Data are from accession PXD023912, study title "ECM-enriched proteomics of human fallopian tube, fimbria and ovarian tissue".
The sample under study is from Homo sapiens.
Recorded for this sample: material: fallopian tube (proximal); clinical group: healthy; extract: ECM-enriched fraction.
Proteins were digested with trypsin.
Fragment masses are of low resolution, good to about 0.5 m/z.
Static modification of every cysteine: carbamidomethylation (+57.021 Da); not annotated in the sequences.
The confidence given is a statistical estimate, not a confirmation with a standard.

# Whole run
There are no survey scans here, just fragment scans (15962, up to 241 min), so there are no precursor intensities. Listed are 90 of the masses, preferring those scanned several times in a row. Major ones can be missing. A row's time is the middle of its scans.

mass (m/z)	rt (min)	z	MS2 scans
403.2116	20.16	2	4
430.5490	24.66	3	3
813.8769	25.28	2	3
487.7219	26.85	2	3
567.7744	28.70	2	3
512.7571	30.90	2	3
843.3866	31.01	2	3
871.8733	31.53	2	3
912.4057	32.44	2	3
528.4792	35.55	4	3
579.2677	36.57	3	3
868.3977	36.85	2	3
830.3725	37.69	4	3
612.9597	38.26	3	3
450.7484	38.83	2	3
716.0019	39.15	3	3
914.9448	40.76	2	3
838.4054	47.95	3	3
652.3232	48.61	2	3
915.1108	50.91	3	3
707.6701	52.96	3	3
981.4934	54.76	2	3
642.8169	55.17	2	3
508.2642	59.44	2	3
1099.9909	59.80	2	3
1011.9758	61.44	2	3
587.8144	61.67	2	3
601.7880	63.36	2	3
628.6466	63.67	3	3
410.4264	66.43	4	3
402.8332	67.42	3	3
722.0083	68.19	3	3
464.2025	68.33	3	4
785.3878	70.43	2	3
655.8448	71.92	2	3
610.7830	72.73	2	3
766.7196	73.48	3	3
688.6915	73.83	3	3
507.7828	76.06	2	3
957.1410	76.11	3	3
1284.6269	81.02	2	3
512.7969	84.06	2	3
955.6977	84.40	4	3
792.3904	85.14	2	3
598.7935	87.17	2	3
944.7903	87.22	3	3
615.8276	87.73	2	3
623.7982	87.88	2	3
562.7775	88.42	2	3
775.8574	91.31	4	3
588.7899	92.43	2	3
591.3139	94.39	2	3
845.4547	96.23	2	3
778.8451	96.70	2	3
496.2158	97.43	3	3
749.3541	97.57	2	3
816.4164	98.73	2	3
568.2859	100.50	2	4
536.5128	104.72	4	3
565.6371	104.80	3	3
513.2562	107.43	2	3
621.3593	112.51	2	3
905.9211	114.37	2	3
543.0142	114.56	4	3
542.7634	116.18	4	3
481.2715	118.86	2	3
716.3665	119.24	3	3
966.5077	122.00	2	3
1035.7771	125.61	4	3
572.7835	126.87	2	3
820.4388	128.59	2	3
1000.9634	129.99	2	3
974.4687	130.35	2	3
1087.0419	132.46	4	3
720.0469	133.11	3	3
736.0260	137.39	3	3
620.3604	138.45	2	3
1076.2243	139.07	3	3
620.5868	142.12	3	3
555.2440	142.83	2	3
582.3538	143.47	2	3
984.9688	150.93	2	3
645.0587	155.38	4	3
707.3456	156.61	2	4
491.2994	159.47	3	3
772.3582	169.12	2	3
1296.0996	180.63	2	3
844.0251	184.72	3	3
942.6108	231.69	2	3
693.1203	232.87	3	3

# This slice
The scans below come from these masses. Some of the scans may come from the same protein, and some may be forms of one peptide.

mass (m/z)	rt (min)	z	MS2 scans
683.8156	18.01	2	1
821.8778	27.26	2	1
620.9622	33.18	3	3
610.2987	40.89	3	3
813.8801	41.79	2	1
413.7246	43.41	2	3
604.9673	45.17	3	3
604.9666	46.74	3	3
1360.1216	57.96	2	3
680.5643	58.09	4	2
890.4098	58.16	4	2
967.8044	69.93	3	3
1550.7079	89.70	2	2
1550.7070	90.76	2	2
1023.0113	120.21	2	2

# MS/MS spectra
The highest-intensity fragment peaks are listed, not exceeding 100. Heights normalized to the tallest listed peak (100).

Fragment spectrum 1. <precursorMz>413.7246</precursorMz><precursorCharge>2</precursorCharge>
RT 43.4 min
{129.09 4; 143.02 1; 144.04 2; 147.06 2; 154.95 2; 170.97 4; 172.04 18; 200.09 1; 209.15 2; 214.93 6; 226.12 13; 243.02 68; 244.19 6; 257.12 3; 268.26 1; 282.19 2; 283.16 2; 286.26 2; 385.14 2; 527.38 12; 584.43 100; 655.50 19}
Plausible peptides: unknown

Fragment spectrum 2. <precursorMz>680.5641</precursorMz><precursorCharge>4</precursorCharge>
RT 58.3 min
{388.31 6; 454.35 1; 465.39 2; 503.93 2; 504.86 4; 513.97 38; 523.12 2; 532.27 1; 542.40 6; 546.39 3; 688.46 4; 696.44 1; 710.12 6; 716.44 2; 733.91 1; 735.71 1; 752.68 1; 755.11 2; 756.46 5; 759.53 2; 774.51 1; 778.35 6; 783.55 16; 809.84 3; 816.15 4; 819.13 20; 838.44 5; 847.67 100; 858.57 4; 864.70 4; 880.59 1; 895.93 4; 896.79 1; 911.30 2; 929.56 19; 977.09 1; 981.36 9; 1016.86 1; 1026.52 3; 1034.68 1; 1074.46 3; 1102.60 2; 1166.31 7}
Plausible peptides: {"GAP[Oxidation]GDRGEP[Oxidation]GPP[Oxidation]GPAGFAGPP[Oxidation]GADGQP[Oxidation]GAK": "speculative"}
Protein: Collagen alpha-1(I) chain (COL1A1, P02452), if the peptide is right
Matched peaks: 847.67 b19++, 513.97 y11++, 819.13 b18++, 929.56 y10, 783.55 b17++, 981.36 b22++, 388.31 y4, 710.12 b16++, 838.44 b19-H2O++, 756.46 b8, 688.46 y7, 895.93 b20++, 1026.52 y11, 465.39 y10++, 759.53 y8

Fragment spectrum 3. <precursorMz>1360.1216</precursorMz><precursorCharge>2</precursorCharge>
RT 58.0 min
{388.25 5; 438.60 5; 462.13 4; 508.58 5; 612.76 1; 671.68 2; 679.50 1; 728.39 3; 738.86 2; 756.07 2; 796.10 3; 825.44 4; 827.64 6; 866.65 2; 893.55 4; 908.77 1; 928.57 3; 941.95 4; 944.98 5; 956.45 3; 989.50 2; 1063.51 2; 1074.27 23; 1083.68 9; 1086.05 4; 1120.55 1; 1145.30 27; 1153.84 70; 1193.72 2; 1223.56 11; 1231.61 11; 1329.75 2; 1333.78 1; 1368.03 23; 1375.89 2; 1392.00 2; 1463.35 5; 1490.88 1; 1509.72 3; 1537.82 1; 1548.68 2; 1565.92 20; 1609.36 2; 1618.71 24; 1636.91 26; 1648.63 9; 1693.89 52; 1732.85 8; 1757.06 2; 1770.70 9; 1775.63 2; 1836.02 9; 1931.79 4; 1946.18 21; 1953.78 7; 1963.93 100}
Plausible peptides: {"GAP[Oxidation]GDRGEP[Oxidation]GPP[Oxidation]GPAGFAGPP[Oxidation]GADGQP[Oxidation]GAK": "speculative"}
Protein: Collagen alpha-1(I) chain (COL1A1, P02452), if the peptide is right
Matched peaks: 1963.93 y22, 1153.84 y25++, 1693.89 b19, 1636.91 b18, 1618.71 b18-H2O, 1074.27 b24++, 1946.18 y22-H2O, 1565.92 b17, 1083.68 y12, 388.25 y4, 1509.72 y17-NH3, 728.39 a8, 1193.72 b13

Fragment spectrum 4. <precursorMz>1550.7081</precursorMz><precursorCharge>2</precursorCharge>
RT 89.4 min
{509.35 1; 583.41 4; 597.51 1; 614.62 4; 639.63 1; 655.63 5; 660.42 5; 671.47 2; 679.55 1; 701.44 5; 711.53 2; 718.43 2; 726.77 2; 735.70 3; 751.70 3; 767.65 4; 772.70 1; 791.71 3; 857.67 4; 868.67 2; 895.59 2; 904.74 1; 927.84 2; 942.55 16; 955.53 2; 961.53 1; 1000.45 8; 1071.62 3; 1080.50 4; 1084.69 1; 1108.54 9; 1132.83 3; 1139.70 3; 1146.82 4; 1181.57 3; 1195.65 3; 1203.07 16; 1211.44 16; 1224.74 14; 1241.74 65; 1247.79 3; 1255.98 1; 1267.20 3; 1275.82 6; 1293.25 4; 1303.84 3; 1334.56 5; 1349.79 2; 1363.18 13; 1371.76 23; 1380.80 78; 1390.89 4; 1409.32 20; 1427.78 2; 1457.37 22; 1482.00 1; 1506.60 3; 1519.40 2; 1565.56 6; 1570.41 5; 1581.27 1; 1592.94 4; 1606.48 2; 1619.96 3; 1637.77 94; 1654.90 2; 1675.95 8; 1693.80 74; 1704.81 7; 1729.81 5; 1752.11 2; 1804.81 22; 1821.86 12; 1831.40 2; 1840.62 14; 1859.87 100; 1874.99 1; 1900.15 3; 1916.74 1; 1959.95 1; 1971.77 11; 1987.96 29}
Plausible peptides: no reliable match

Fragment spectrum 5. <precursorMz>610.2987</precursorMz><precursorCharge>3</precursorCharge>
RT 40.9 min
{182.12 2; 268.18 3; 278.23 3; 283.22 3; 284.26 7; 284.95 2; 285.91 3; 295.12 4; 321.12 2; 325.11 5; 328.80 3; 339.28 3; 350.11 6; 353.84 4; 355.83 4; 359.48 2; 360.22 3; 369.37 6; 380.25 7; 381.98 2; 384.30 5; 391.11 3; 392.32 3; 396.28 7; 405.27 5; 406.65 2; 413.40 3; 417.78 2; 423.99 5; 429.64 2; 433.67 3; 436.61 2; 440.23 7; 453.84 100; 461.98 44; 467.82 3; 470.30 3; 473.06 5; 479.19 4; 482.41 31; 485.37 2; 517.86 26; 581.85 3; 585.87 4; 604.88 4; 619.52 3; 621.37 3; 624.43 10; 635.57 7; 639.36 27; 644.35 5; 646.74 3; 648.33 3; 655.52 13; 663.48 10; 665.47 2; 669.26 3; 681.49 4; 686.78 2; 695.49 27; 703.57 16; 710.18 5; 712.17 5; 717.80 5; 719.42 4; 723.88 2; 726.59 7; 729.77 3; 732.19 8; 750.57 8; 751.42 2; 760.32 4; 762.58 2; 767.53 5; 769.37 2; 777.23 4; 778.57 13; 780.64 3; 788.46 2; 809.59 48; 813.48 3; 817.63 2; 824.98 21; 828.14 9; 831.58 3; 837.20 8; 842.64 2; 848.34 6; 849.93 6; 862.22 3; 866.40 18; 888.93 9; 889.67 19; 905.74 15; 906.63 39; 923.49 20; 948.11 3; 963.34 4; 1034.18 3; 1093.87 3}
Plausible peptides: {"VGP[Oxidation]P[Oxidation]GPSGNAGPP[Oxidation]GPP[Oxidation]GPAGK": "tentative", "VGPP[Oxidation]GP[Oxidation]SGNAGPP[Oxidation]GPP[Oxidation]GPAGK": "speculative"}
Protein: Collagen alpha-1(I) chain (COL1A1, P02452), if the peptide is right
Matched peaks, assuming the first: 453.84 y10++, 809.59 y9, 461.98 b11++, 906.63 y10, 482.41 y11++, 695.49 y16++, 639.36 y7, 517.86 y12++, 923.49 b11, 866.40 b10, 663.48 b8-H2O, 624.43 b7, 828.14 y19-H2O++, 440.23 b5, 681.49 b8

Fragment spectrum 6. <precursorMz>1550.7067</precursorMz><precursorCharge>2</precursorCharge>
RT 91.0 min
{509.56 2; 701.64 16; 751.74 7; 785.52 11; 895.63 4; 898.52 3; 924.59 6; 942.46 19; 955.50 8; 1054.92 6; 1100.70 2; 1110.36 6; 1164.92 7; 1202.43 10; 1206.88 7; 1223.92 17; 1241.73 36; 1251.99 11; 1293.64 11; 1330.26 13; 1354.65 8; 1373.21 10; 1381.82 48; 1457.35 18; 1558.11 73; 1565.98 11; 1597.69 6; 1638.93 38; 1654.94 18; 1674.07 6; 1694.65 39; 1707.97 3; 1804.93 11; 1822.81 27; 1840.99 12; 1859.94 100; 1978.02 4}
Plausible peptides: {"GLP[Oxidation]GP[Oxidation]P[Oxidation]GAPGPQGFQGP[Oxidation]PGEP[Oxidation]GEP[Oxidation]GASGPMGPR": "speculative", "GLP[Oxidation]GP[Oxidation]P[Oxidation]GAPGPQGFQGPP[Oxidation]GEP[Oxidation]GEPGASGPM[Oxidation]GPR": "speculative", "GLP[Oxidation]GPP[Oxidation]GAP[Oxidation]GPQGFQGP[Oxidation]PGEP[Oxidation]GEPGASGPM[Oxidation]GPR": "speculative"}
Protein: Collagen alpha-1(I) chain (COL1A1, P02452), if the peptide is right
Matched peaks, assuming the first: 1859.94 b20, 1694.65 y18, 1241.73 y13, 1822.81 y19, 942.46 y10, 701.64 y7, 1804.93 y19-H2O, 1674.07 b18, 1110.36 y12-H2O, 924.59 y10-H2O

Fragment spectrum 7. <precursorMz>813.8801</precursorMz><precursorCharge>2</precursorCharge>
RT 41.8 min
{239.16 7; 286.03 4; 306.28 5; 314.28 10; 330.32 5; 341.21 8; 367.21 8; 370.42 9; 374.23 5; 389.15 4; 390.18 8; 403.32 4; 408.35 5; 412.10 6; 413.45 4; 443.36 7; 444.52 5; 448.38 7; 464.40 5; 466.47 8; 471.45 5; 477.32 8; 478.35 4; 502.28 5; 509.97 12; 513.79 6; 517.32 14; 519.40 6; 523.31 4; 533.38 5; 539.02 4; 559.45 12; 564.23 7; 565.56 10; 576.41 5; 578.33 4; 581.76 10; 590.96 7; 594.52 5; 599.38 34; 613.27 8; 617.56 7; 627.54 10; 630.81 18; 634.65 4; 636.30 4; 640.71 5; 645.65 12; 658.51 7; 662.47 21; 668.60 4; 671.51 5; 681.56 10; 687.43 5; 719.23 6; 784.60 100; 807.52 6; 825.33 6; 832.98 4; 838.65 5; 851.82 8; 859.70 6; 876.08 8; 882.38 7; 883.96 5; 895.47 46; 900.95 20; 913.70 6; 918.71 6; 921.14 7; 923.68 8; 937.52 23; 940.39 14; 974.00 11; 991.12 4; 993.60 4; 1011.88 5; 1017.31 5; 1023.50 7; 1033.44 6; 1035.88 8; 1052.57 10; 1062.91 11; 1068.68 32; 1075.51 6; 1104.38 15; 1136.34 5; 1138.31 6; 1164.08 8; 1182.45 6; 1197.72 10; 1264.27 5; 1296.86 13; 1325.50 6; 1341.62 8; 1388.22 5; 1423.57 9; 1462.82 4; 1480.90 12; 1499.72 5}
Plausible peptides: {"GPMGSEGVQGPP[Oxidation]GQQGK": "fair"}
Protein: Collagen alpha-6(IV) chain (COL4A6, Q14031), if the peptide is right
Matched peaks: 784.60 y8, 895.47 y9-NH3, 599.38 y12++, 1068.68 y11, 662.47 y14-H2O++, 517.32 y5, 559.45 b6, 1480.90 b16, 314.28 y3-H2O, 1197.72 y12, 1423.57 b15, 1341.62 y14, 443.36 y4-NH3, 1462.82 b16-H2O

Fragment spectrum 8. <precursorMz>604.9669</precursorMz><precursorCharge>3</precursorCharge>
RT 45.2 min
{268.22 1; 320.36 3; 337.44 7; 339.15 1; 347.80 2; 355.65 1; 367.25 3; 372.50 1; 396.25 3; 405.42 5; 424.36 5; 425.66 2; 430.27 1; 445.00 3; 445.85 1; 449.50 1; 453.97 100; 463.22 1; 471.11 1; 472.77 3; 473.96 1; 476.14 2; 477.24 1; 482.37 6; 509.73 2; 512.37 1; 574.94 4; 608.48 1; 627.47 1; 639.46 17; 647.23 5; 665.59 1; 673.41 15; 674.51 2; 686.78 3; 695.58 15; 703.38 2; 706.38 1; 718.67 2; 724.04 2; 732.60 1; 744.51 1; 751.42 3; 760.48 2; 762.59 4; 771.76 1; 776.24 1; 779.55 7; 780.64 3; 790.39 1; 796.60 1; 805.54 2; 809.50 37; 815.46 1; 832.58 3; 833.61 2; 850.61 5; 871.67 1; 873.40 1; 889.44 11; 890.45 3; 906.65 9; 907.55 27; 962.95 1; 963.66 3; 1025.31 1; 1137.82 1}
Plausible peptides: {"VGPP[Oxidation]GPSGNAGPP[Oxidation]GPP[Oxidation]GPAGK": "fair"}
Protein: Collagen alpha-1(I) chain (COL1A1, P02452), if the peptide is right
Matched peaks: 453.97 y10++, 809.50 y9, 907.55 b11, 639.46 y7, 695.58 y16++, 889.44 b11-H2O, 906.65 y10, 779.55 b9, 482.37 y11++, 405.42 y9++, 850.61 b10, 424.36 b5, 574.94 y13++, 832.58 b10-H2O, 320.36 y7++, 367.25 b4, 963.66 y11, 890.45 b11-H2O 13C, 805.54 b19++, 833.61 b10-H2O 13C

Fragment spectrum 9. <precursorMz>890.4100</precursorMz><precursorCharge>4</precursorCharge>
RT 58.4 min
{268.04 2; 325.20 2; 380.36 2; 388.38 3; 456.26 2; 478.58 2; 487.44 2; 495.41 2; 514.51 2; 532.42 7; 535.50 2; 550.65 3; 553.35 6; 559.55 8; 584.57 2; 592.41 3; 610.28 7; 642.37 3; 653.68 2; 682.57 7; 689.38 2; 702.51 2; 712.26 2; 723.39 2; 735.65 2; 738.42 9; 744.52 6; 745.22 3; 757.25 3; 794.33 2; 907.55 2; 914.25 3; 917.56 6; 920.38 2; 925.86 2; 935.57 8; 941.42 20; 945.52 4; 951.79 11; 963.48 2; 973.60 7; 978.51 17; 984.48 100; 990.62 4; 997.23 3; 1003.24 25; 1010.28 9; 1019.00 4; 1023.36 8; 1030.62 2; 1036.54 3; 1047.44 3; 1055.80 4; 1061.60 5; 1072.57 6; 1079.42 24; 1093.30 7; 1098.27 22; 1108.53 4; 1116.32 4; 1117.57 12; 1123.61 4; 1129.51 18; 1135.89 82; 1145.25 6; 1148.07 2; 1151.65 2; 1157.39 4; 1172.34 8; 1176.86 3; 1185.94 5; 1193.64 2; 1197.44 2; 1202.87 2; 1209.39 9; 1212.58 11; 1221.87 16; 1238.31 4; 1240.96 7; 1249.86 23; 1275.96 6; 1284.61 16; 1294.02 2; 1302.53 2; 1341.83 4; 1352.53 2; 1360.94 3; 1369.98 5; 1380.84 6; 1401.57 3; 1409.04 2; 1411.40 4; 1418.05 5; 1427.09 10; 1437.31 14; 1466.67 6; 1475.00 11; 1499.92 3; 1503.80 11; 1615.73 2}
Plausible peptides: {"GP[Oxidation]PGPMGPP[Oxidation]GLAGPP[Oxidation]GESGREGAP[Oxidation]GAEGSP[Oxidation]GRDGSP[Oxidation]GAK": "tentative", "GPP[Oxidation]GPMGP[Oxidation]PGLAGPP[Oxidation]GESGREGAP[Oxidation]GAEGSP[Oxidation]GRDGSP[Oxidation]GAK": "speculative"}
Protein: Collagen alpha-1(I) chain (COL1A1, P02452), if the peptide is right
Matched peaks, assuming the first: 1003.24 y33+++, 1249.86 y27++ or b28++, 1098.27 y36+++, 1284.61 b29-H2O++, 1221.87 b27++, 1117.57 y12, 951.79 y31+++, 1475.00 y32++, 1503.80 y33++, 1427.09 y31++, 1172.34 y25++, 559.55 y12++, 973.60 y10, 610.28 b7, 532.42 y6, 553.35 b6, 1061.60 b12, 990.62 b11, 388.38 y4, 1036.54 b23++, 268.04 b3, 689.38 b8-H2O, 325.20 b4, 1615.73 y18

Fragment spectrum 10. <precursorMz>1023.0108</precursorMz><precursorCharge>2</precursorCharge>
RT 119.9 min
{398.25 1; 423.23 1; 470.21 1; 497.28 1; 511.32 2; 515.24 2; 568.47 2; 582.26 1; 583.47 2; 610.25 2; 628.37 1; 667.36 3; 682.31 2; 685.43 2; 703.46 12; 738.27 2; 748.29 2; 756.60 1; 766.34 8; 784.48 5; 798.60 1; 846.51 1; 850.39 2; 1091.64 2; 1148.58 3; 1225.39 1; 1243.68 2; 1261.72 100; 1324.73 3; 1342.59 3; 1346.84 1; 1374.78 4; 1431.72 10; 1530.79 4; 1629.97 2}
Plausible peptides: {"VGVSGDVGLP[Oxidation]GAP[Oxidation]GFP[Oxidation]GVAGMR": "speculative"}
Protein: Collagen alpha-6(IV) chain (COL4A6, Q14031), if the peptide is right
Matched peaks: 1261.72 y13, 703.46 y7, 1431.72 y15, 766.34 b9-H2O, 784.48 b9, 1374.78 y14, 1530.79 y16, 1342.59 b15, 1324.73 b15-H2O, 1148.58 y12, 1091.64 y11

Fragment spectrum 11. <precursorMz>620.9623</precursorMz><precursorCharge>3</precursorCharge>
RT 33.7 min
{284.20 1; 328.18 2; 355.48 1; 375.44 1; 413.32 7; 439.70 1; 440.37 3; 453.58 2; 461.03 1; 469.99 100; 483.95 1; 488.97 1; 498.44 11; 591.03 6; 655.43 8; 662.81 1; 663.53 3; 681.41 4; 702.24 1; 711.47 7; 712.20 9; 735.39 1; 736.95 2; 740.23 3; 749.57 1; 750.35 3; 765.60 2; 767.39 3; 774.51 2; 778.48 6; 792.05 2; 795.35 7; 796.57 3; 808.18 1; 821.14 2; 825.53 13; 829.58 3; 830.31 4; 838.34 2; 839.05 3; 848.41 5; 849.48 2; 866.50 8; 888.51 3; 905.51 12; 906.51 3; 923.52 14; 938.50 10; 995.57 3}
Plausible peptides: {"VGP[Oxidation]P[Oxidation]GPSGNAGP[Oxidation]P[Oxidation]GPP[Oxidation]GP[Oxidation]AGK": "speculative", "VGP[Oxidation]P[Oxidation]GPSGNAGP[Oxidation]P[Oxidation]GP[Oxidation]P[Oxidation]GPAGK": "speculative"}
Protein: Collagen alpha-1(I) chain (COL1A1, P02452), if the peptide is right
Matched peaks, assuming the first: 469.99 y10++, 923.52 b11, 825.53 y9, 905.51 b11-H2O, 498.44 y11++, 938.50 y10, 866.50 b10, 655.43 y7, 711.47 y16++, 413.32 y9++, 795.35 b9, 778.48 b9-NH3, 591.03 y13++, 681.41 b8, 440.37 b5, 829.58 b19++, 995.57 y11

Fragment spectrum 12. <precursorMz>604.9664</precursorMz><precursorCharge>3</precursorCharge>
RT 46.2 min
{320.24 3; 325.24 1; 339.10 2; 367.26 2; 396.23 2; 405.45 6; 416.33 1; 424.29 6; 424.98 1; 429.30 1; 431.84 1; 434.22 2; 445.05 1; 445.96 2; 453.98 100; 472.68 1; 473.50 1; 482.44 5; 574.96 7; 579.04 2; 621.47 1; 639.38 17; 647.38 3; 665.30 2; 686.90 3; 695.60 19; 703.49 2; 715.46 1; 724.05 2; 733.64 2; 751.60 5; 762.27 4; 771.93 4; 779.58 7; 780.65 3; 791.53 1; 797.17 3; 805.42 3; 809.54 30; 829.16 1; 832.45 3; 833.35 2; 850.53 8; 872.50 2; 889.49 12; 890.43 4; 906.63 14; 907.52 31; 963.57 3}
Plausible peptides: {"VGPP[Oxidation]GPSGNAGPP[Oxidation]GPP[Oxidation]GPAGK": "fair"}
Protein: Collagen alpha-1(I) chain (COL1A1, P02452), if the peptide is right
Matched peaks: 453.98 y10++, 907.52 b11, 809.54 y9, 695.60 y16++, 639.38 y7, 906.63 y10, 889.49 b11-H2O or y10-NH3, 850.53 b10, 779.58 b9, 574.96 y13++, 424.29 b5, 405.45 y9++, 482.44 y11++, 832.45 b10-H2O, 320.24 y7++, 805.42 b19++, 963.57 y11, 367.26 b4, 724.05 y17++, 665.30 b8, 833.35 b10-H2O 13C

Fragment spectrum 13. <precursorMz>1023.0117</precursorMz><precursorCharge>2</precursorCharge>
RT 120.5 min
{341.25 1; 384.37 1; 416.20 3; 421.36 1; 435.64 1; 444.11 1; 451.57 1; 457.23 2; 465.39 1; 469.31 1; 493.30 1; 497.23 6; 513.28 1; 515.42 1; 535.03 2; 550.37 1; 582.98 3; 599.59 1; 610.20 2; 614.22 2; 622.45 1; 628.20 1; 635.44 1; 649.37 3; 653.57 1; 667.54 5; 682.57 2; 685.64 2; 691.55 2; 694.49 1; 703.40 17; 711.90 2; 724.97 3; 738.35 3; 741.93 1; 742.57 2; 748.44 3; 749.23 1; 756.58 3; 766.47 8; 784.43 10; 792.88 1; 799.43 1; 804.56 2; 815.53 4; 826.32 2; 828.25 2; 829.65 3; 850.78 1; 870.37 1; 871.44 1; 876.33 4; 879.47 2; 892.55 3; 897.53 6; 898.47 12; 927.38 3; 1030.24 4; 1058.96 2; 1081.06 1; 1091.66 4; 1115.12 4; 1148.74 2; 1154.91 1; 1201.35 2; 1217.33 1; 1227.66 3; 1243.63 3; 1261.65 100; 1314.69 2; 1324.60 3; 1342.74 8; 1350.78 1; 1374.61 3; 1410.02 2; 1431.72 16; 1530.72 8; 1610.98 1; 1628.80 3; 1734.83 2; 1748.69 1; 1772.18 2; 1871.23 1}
Plausible peptides: {"VGVSGDVGLP[Oxidation]GAP[Oxidation]GFP[Oxidation]GVAGMR": "tentative"}
Protein: Collagen alpha-6(IV) chain (COL4A6, Q14031), if the peptide is right
Matched peaks: 1261.65 y13, 703.40 y7, 1431.72 y15, 784.43 b9, 1530.72 y16, 766.47 b9-H2O, 1342.74 b15, 897.53 b10, 497.23 b6-H2O, 1091.66 y11, 1374.61 y14, 756.58 a9, 1628.80 y17-NH3, 1243.63 y13-H2O, 1324.60 b15-H2O, 416.20 y4-H2O, 614.22 b7, 879.47 b10-H2O

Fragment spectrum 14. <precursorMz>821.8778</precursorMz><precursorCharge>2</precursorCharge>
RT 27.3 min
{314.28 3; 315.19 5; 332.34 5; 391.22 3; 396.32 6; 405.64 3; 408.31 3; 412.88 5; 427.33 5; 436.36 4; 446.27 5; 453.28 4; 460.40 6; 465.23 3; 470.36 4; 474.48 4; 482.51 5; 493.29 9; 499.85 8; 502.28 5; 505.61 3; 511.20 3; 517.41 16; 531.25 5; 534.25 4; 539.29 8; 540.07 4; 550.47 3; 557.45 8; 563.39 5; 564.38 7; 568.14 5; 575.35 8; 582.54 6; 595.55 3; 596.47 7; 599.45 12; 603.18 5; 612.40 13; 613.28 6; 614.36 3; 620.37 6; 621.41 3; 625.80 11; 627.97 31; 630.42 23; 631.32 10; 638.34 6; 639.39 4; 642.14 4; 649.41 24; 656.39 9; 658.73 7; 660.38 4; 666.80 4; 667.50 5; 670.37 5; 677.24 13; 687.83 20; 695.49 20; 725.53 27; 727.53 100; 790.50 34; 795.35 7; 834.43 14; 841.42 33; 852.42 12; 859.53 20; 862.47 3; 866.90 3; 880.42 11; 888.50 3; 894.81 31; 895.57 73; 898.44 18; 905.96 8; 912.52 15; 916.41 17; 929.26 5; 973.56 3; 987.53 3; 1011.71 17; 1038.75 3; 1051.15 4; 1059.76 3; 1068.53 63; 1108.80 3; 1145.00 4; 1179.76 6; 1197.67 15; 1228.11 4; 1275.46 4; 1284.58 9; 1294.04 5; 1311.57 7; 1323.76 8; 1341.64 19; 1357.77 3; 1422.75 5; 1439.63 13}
Plausible peptides: {"GPM[Oxidation]GSEGVQGPP[Oxidation]GQQGK": "speculative", "GP[Oxidation]MGSEGVQGPP[Oxidation]GQQGK": "speculative"}
Protein: Collagen alpha-6(IV) chain (COL4A6, Q14031), if the peptide is right
Matched peaks, assuming the first: 727.53 y7, 895.57 y9-NH3, 1068.53 y11, 841.42 b9-H2O, 630.42 y6, 859.53 b9, 1341.64 y14, 898.44 b10-H2O, 916.41 b10, 1011.71 y10, 517.41 y5, 1197.67 y12, 912.52 y9, 612.40 y6-H2O, 1439.63 b15, 599.45 y12++, 631.32 y6 13C, 1284.58 y13, 557.45 b6-H2O, 1323.76 y14-H2O, 575.35 b6, 1311.57 b14, 460.40 y4, 1422.75 b15-NH3, 332.34 y3, 446.27 b5, 314.28 y3-H2O

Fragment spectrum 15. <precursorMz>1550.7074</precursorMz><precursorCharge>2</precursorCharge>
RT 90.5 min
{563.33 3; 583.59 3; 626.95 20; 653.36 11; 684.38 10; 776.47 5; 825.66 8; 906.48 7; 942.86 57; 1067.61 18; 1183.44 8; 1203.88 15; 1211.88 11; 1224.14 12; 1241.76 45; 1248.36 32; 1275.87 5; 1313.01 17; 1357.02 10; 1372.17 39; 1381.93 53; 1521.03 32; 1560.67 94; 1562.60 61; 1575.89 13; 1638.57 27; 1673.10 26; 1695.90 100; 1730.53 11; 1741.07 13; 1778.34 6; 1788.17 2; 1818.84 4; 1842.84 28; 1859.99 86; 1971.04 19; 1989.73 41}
Plausible peptides: unknown

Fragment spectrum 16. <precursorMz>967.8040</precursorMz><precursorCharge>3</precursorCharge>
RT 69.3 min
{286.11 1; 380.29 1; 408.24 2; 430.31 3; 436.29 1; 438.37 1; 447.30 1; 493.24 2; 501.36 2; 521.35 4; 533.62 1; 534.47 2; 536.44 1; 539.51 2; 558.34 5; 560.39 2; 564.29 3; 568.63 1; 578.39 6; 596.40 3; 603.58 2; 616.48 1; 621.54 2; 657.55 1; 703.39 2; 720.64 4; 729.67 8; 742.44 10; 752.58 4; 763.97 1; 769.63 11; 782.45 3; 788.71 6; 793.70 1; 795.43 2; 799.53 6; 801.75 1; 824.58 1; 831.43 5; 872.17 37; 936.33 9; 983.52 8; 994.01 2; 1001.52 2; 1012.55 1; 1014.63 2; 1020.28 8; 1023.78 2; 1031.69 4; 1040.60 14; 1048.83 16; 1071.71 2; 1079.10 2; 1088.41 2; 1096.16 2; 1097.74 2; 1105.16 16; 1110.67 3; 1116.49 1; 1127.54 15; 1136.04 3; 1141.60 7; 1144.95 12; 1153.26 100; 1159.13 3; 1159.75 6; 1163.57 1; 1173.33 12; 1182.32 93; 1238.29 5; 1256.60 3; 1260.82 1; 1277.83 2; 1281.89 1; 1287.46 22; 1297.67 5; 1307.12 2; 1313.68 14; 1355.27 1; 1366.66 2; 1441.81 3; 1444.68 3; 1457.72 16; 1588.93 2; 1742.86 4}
Plausible peptides: unassigned

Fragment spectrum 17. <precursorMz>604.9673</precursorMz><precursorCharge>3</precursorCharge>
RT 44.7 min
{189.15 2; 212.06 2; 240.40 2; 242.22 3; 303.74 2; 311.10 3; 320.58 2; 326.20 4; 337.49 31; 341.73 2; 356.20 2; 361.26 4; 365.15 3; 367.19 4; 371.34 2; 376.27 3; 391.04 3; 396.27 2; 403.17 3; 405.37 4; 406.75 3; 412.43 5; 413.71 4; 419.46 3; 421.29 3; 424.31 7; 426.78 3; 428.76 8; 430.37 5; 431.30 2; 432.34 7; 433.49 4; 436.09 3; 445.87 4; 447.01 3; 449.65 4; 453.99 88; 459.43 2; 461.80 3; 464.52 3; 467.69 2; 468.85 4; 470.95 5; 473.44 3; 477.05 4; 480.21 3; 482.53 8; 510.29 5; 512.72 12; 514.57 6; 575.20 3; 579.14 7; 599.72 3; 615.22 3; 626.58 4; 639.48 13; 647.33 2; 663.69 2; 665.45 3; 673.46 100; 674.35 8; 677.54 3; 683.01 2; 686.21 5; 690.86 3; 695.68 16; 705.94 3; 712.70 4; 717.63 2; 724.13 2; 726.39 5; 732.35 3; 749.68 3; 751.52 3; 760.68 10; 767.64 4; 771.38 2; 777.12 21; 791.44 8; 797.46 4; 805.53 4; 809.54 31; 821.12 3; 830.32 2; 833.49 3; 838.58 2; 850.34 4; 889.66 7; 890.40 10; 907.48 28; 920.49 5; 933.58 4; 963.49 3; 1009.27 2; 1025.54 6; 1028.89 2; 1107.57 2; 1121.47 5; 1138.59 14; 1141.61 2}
Plausible peptides: no peptide assigned

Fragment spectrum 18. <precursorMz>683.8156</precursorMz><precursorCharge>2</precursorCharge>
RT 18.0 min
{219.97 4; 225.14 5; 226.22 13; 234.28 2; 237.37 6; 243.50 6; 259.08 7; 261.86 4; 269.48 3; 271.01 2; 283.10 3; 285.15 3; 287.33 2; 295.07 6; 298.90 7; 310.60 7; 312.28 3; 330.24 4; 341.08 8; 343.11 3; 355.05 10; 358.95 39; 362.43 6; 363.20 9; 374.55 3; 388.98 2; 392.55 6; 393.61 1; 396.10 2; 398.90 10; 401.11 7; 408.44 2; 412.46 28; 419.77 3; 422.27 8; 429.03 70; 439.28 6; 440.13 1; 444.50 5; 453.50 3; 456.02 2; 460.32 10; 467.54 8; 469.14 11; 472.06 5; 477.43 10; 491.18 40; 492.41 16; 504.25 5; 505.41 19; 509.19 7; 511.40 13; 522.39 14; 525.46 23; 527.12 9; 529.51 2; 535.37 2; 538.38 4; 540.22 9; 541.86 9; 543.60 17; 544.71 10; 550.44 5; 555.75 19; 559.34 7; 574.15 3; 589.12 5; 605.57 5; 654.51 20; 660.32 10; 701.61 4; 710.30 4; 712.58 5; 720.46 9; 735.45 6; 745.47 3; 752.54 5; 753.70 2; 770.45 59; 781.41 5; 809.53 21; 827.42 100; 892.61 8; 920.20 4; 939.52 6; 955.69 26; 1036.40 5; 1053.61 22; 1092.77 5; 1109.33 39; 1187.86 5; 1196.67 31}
Plausible peptides: {"GP[Oxidation]SGPQGP[Oxidation]GGP[Oxidation]P[Oxidation]GP[Oxidation]K": "tentative"}
Protein: Collagen alpha-1(I) chain (COL1A1, P02452), if the peptide is right
Matched peaks: 827.42 y9, 770.45 y8, 1109.33 y12, 1196.67 y13, 412.46 b5 or y4-H2O, 955.69 y10, 525.46 y5-H2O, 809.53 y9-H2O, 555.75 y12++, 543.60 y5, 522.39 b6-H2O, 527.12 y11++, 540.22 b6, 710.30 b8, 287.33 a4

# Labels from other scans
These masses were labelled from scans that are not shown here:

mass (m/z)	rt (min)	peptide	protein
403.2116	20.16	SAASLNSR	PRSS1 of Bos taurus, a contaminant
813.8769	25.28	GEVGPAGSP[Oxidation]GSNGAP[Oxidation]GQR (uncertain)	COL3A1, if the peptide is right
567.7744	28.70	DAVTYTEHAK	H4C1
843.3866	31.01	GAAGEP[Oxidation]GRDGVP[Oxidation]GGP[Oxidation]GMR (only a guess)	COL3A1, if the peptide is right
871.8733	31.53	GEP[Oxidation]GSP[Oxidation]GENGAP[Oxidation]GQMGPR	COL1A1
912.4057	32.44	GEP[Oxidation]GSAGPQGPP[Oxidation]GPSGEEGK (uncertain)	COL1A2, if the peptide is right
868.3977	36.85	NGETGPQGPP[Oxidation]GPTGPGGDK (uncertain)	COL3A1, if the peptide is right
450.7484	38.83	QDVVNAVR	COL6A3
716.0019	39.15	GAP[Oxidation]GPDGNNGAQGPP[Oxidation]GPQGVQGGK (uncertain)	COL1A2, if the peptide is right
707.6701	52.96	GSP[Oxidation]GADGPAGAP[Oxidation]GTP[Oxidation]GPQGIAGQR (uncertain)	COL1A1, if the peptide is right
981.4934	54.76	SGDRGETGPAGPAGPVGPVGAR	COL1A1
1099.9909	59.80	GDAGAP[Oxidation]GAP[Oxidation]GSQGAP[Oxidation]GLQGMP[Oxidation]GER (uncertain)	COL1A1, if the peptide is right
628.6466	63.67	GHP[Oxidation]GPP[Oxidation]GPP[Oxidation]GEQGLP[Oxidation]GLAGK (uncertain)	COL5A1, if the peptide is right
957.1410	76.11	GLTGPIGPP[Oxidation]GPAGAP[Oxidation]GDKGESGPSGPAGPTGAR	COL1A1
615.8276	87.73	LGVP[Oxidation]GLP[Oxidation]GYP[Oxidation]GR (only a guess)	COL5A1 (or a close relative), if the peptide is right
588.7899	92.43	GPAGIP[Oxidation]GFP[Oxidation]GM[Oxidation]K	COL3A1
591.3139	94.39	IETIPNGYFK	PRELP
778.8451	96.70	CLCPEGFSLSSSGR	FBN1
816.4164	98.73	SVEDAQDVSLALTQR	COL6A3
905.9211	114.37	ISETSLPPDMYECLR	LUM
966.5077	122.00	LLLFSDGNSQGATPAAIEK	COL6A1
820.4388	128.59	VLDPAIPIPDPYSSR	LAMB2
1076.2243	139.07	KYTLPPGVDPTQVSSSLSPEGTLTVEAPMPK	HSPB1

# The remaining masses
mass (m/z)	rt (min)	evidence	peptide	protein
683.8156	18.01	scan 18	GP[Oxidation]SGPQGP[Oxidation]GGP[Oxidation]P[Oxidation]GP[Oxidation]K (only a guess)	COL1A1, if the peptide is right
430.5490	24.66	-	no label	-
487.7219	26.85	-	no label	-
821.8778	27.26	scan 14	GPM[Oxidation]GSEGVQGPP[Oxidation]GQQGK (only a guess)	COL4A6, if the peptide is right
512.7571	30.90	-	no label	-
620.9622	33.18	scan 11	VGP[Oxidation]P[Oxidation]GPSGNAGP[Oxidation]P[Oxidation]GPP[Oxidation]GP[Oxidation]AGK (only a guess)	COL1A1, if the peptide is right
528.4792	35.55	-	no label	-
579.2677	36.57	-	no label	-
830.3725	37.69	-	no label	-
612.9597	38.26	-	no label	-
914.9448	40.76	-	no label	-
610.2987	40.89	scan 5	VGP[Oxidation]P[Oxidation]GPSGNAGPP[Oxidation]GPP[Oxidation]GPAGK (only a guess)	COL1A1, if the peptide is right
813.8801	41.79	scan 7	GPMGSEGVQGPP[Oxidation]GQQGK (uncertain)	COL4A6, if the peptide is right
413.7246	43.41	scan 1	no label	-
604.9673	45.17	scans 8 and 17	VGPP[Oxidation]GPSGNAGPP[Oxidation]GPP[Oxidation]GPAGK (uncertain)	COL1A1, if the peptide is right
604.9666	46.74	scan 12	VGPP[Oxidation]GPSGNAGPP[Oxidation]GPP[Oxidation]GPAGK (uncertain)	COL1A1, if the peptide is right
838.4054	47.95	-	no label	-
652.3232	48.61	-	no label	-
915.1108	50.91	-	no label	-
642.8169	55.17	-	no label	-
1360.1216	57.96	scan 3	GAP[Oxidation]GDRGEP[Oxidation]GPP[Oxidation]GPAGFAGPP[Oxidation]GADGQP[Oxidation]GAK (only a guess)	COL1A1, if the peptide is right
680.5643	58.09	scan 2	GAP[Oxidation]GDRGEP[Oxidation]GPP[Oxidation]GPAGFAGPP[Oxidation]GADGQP[Oxidation]GAK (only a guess)	COL1A1, if the peptide is right
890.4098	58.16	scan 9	GP[Oxidation]PGPMGPP[Oxidation]GLAGPP[Oxidation]GESGREGAP[Oxidation]GAEGSP[Oxidation]GRDGSP[Oxidation]GAK (only a guess)	COL1A1, if the peptide is right
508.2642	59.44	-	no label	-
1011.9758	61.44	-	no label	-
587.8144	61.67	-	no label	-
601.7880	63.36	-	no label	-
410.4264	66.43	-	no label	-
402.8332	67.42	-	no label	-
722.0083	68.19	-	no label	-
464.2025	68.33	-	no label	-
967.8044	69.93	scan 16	no label	-
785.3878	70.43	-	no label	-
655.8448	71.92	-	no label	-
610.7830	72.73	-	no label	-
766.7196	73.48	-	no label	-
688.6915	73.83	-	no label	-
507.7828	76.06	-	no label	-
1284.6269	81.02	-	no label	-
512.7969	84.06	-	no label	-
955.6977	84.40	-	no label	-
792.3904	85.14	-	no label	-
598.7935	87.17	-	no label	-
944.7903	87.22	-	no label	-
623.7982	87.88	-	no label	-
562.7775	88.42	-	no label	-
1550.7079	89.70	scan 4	no label	-
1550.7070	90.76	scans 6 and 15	GLP[Oxidation]GP[Oxidation]P[Oxidation]GAPGPQGFQGP[Oxidation]PGEP[Oxidation]GEP[Oxidation]GASGPMGPR (only a guess)	COL1A1, if the peptide is right
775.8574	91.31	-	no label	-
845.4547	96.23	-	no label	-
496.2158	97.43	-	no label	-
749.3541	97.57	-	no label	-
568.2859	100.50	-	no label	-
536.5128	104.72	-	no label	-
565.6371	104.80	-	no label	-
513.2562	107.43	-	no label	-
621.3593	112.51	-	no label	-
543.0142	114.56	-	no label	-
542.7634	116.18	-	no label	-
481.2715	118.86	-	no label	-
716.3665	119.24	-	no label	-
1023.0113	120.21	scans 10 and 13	VGVSGDVGLP[Oxidation]GAP[Oxidation]GFP[Oxidation]GVAGMR (only a guess)	COL4A6, if the peptide is right
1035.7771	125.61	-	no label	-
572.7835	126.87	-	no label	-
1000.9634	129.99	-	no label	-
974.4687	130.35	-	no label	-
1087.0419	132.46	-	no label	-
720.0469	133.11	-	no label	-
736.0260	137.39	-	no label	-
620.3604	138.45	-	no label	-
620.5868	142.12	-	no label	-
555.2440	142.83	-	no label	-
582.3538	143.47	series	likely an ethoxylated polymer, in a series 44.026 Da apart in neutral mass	-
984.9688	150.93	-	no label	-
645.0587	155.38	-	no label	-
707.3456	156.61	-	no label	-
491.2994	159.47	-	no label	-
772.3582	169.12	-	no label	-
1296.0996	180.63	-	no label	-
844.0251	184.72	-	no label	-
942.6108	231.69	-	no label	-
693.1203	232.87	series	likely an ethoxylated polymer, in a series 44.026 Da apart in neutral mass	-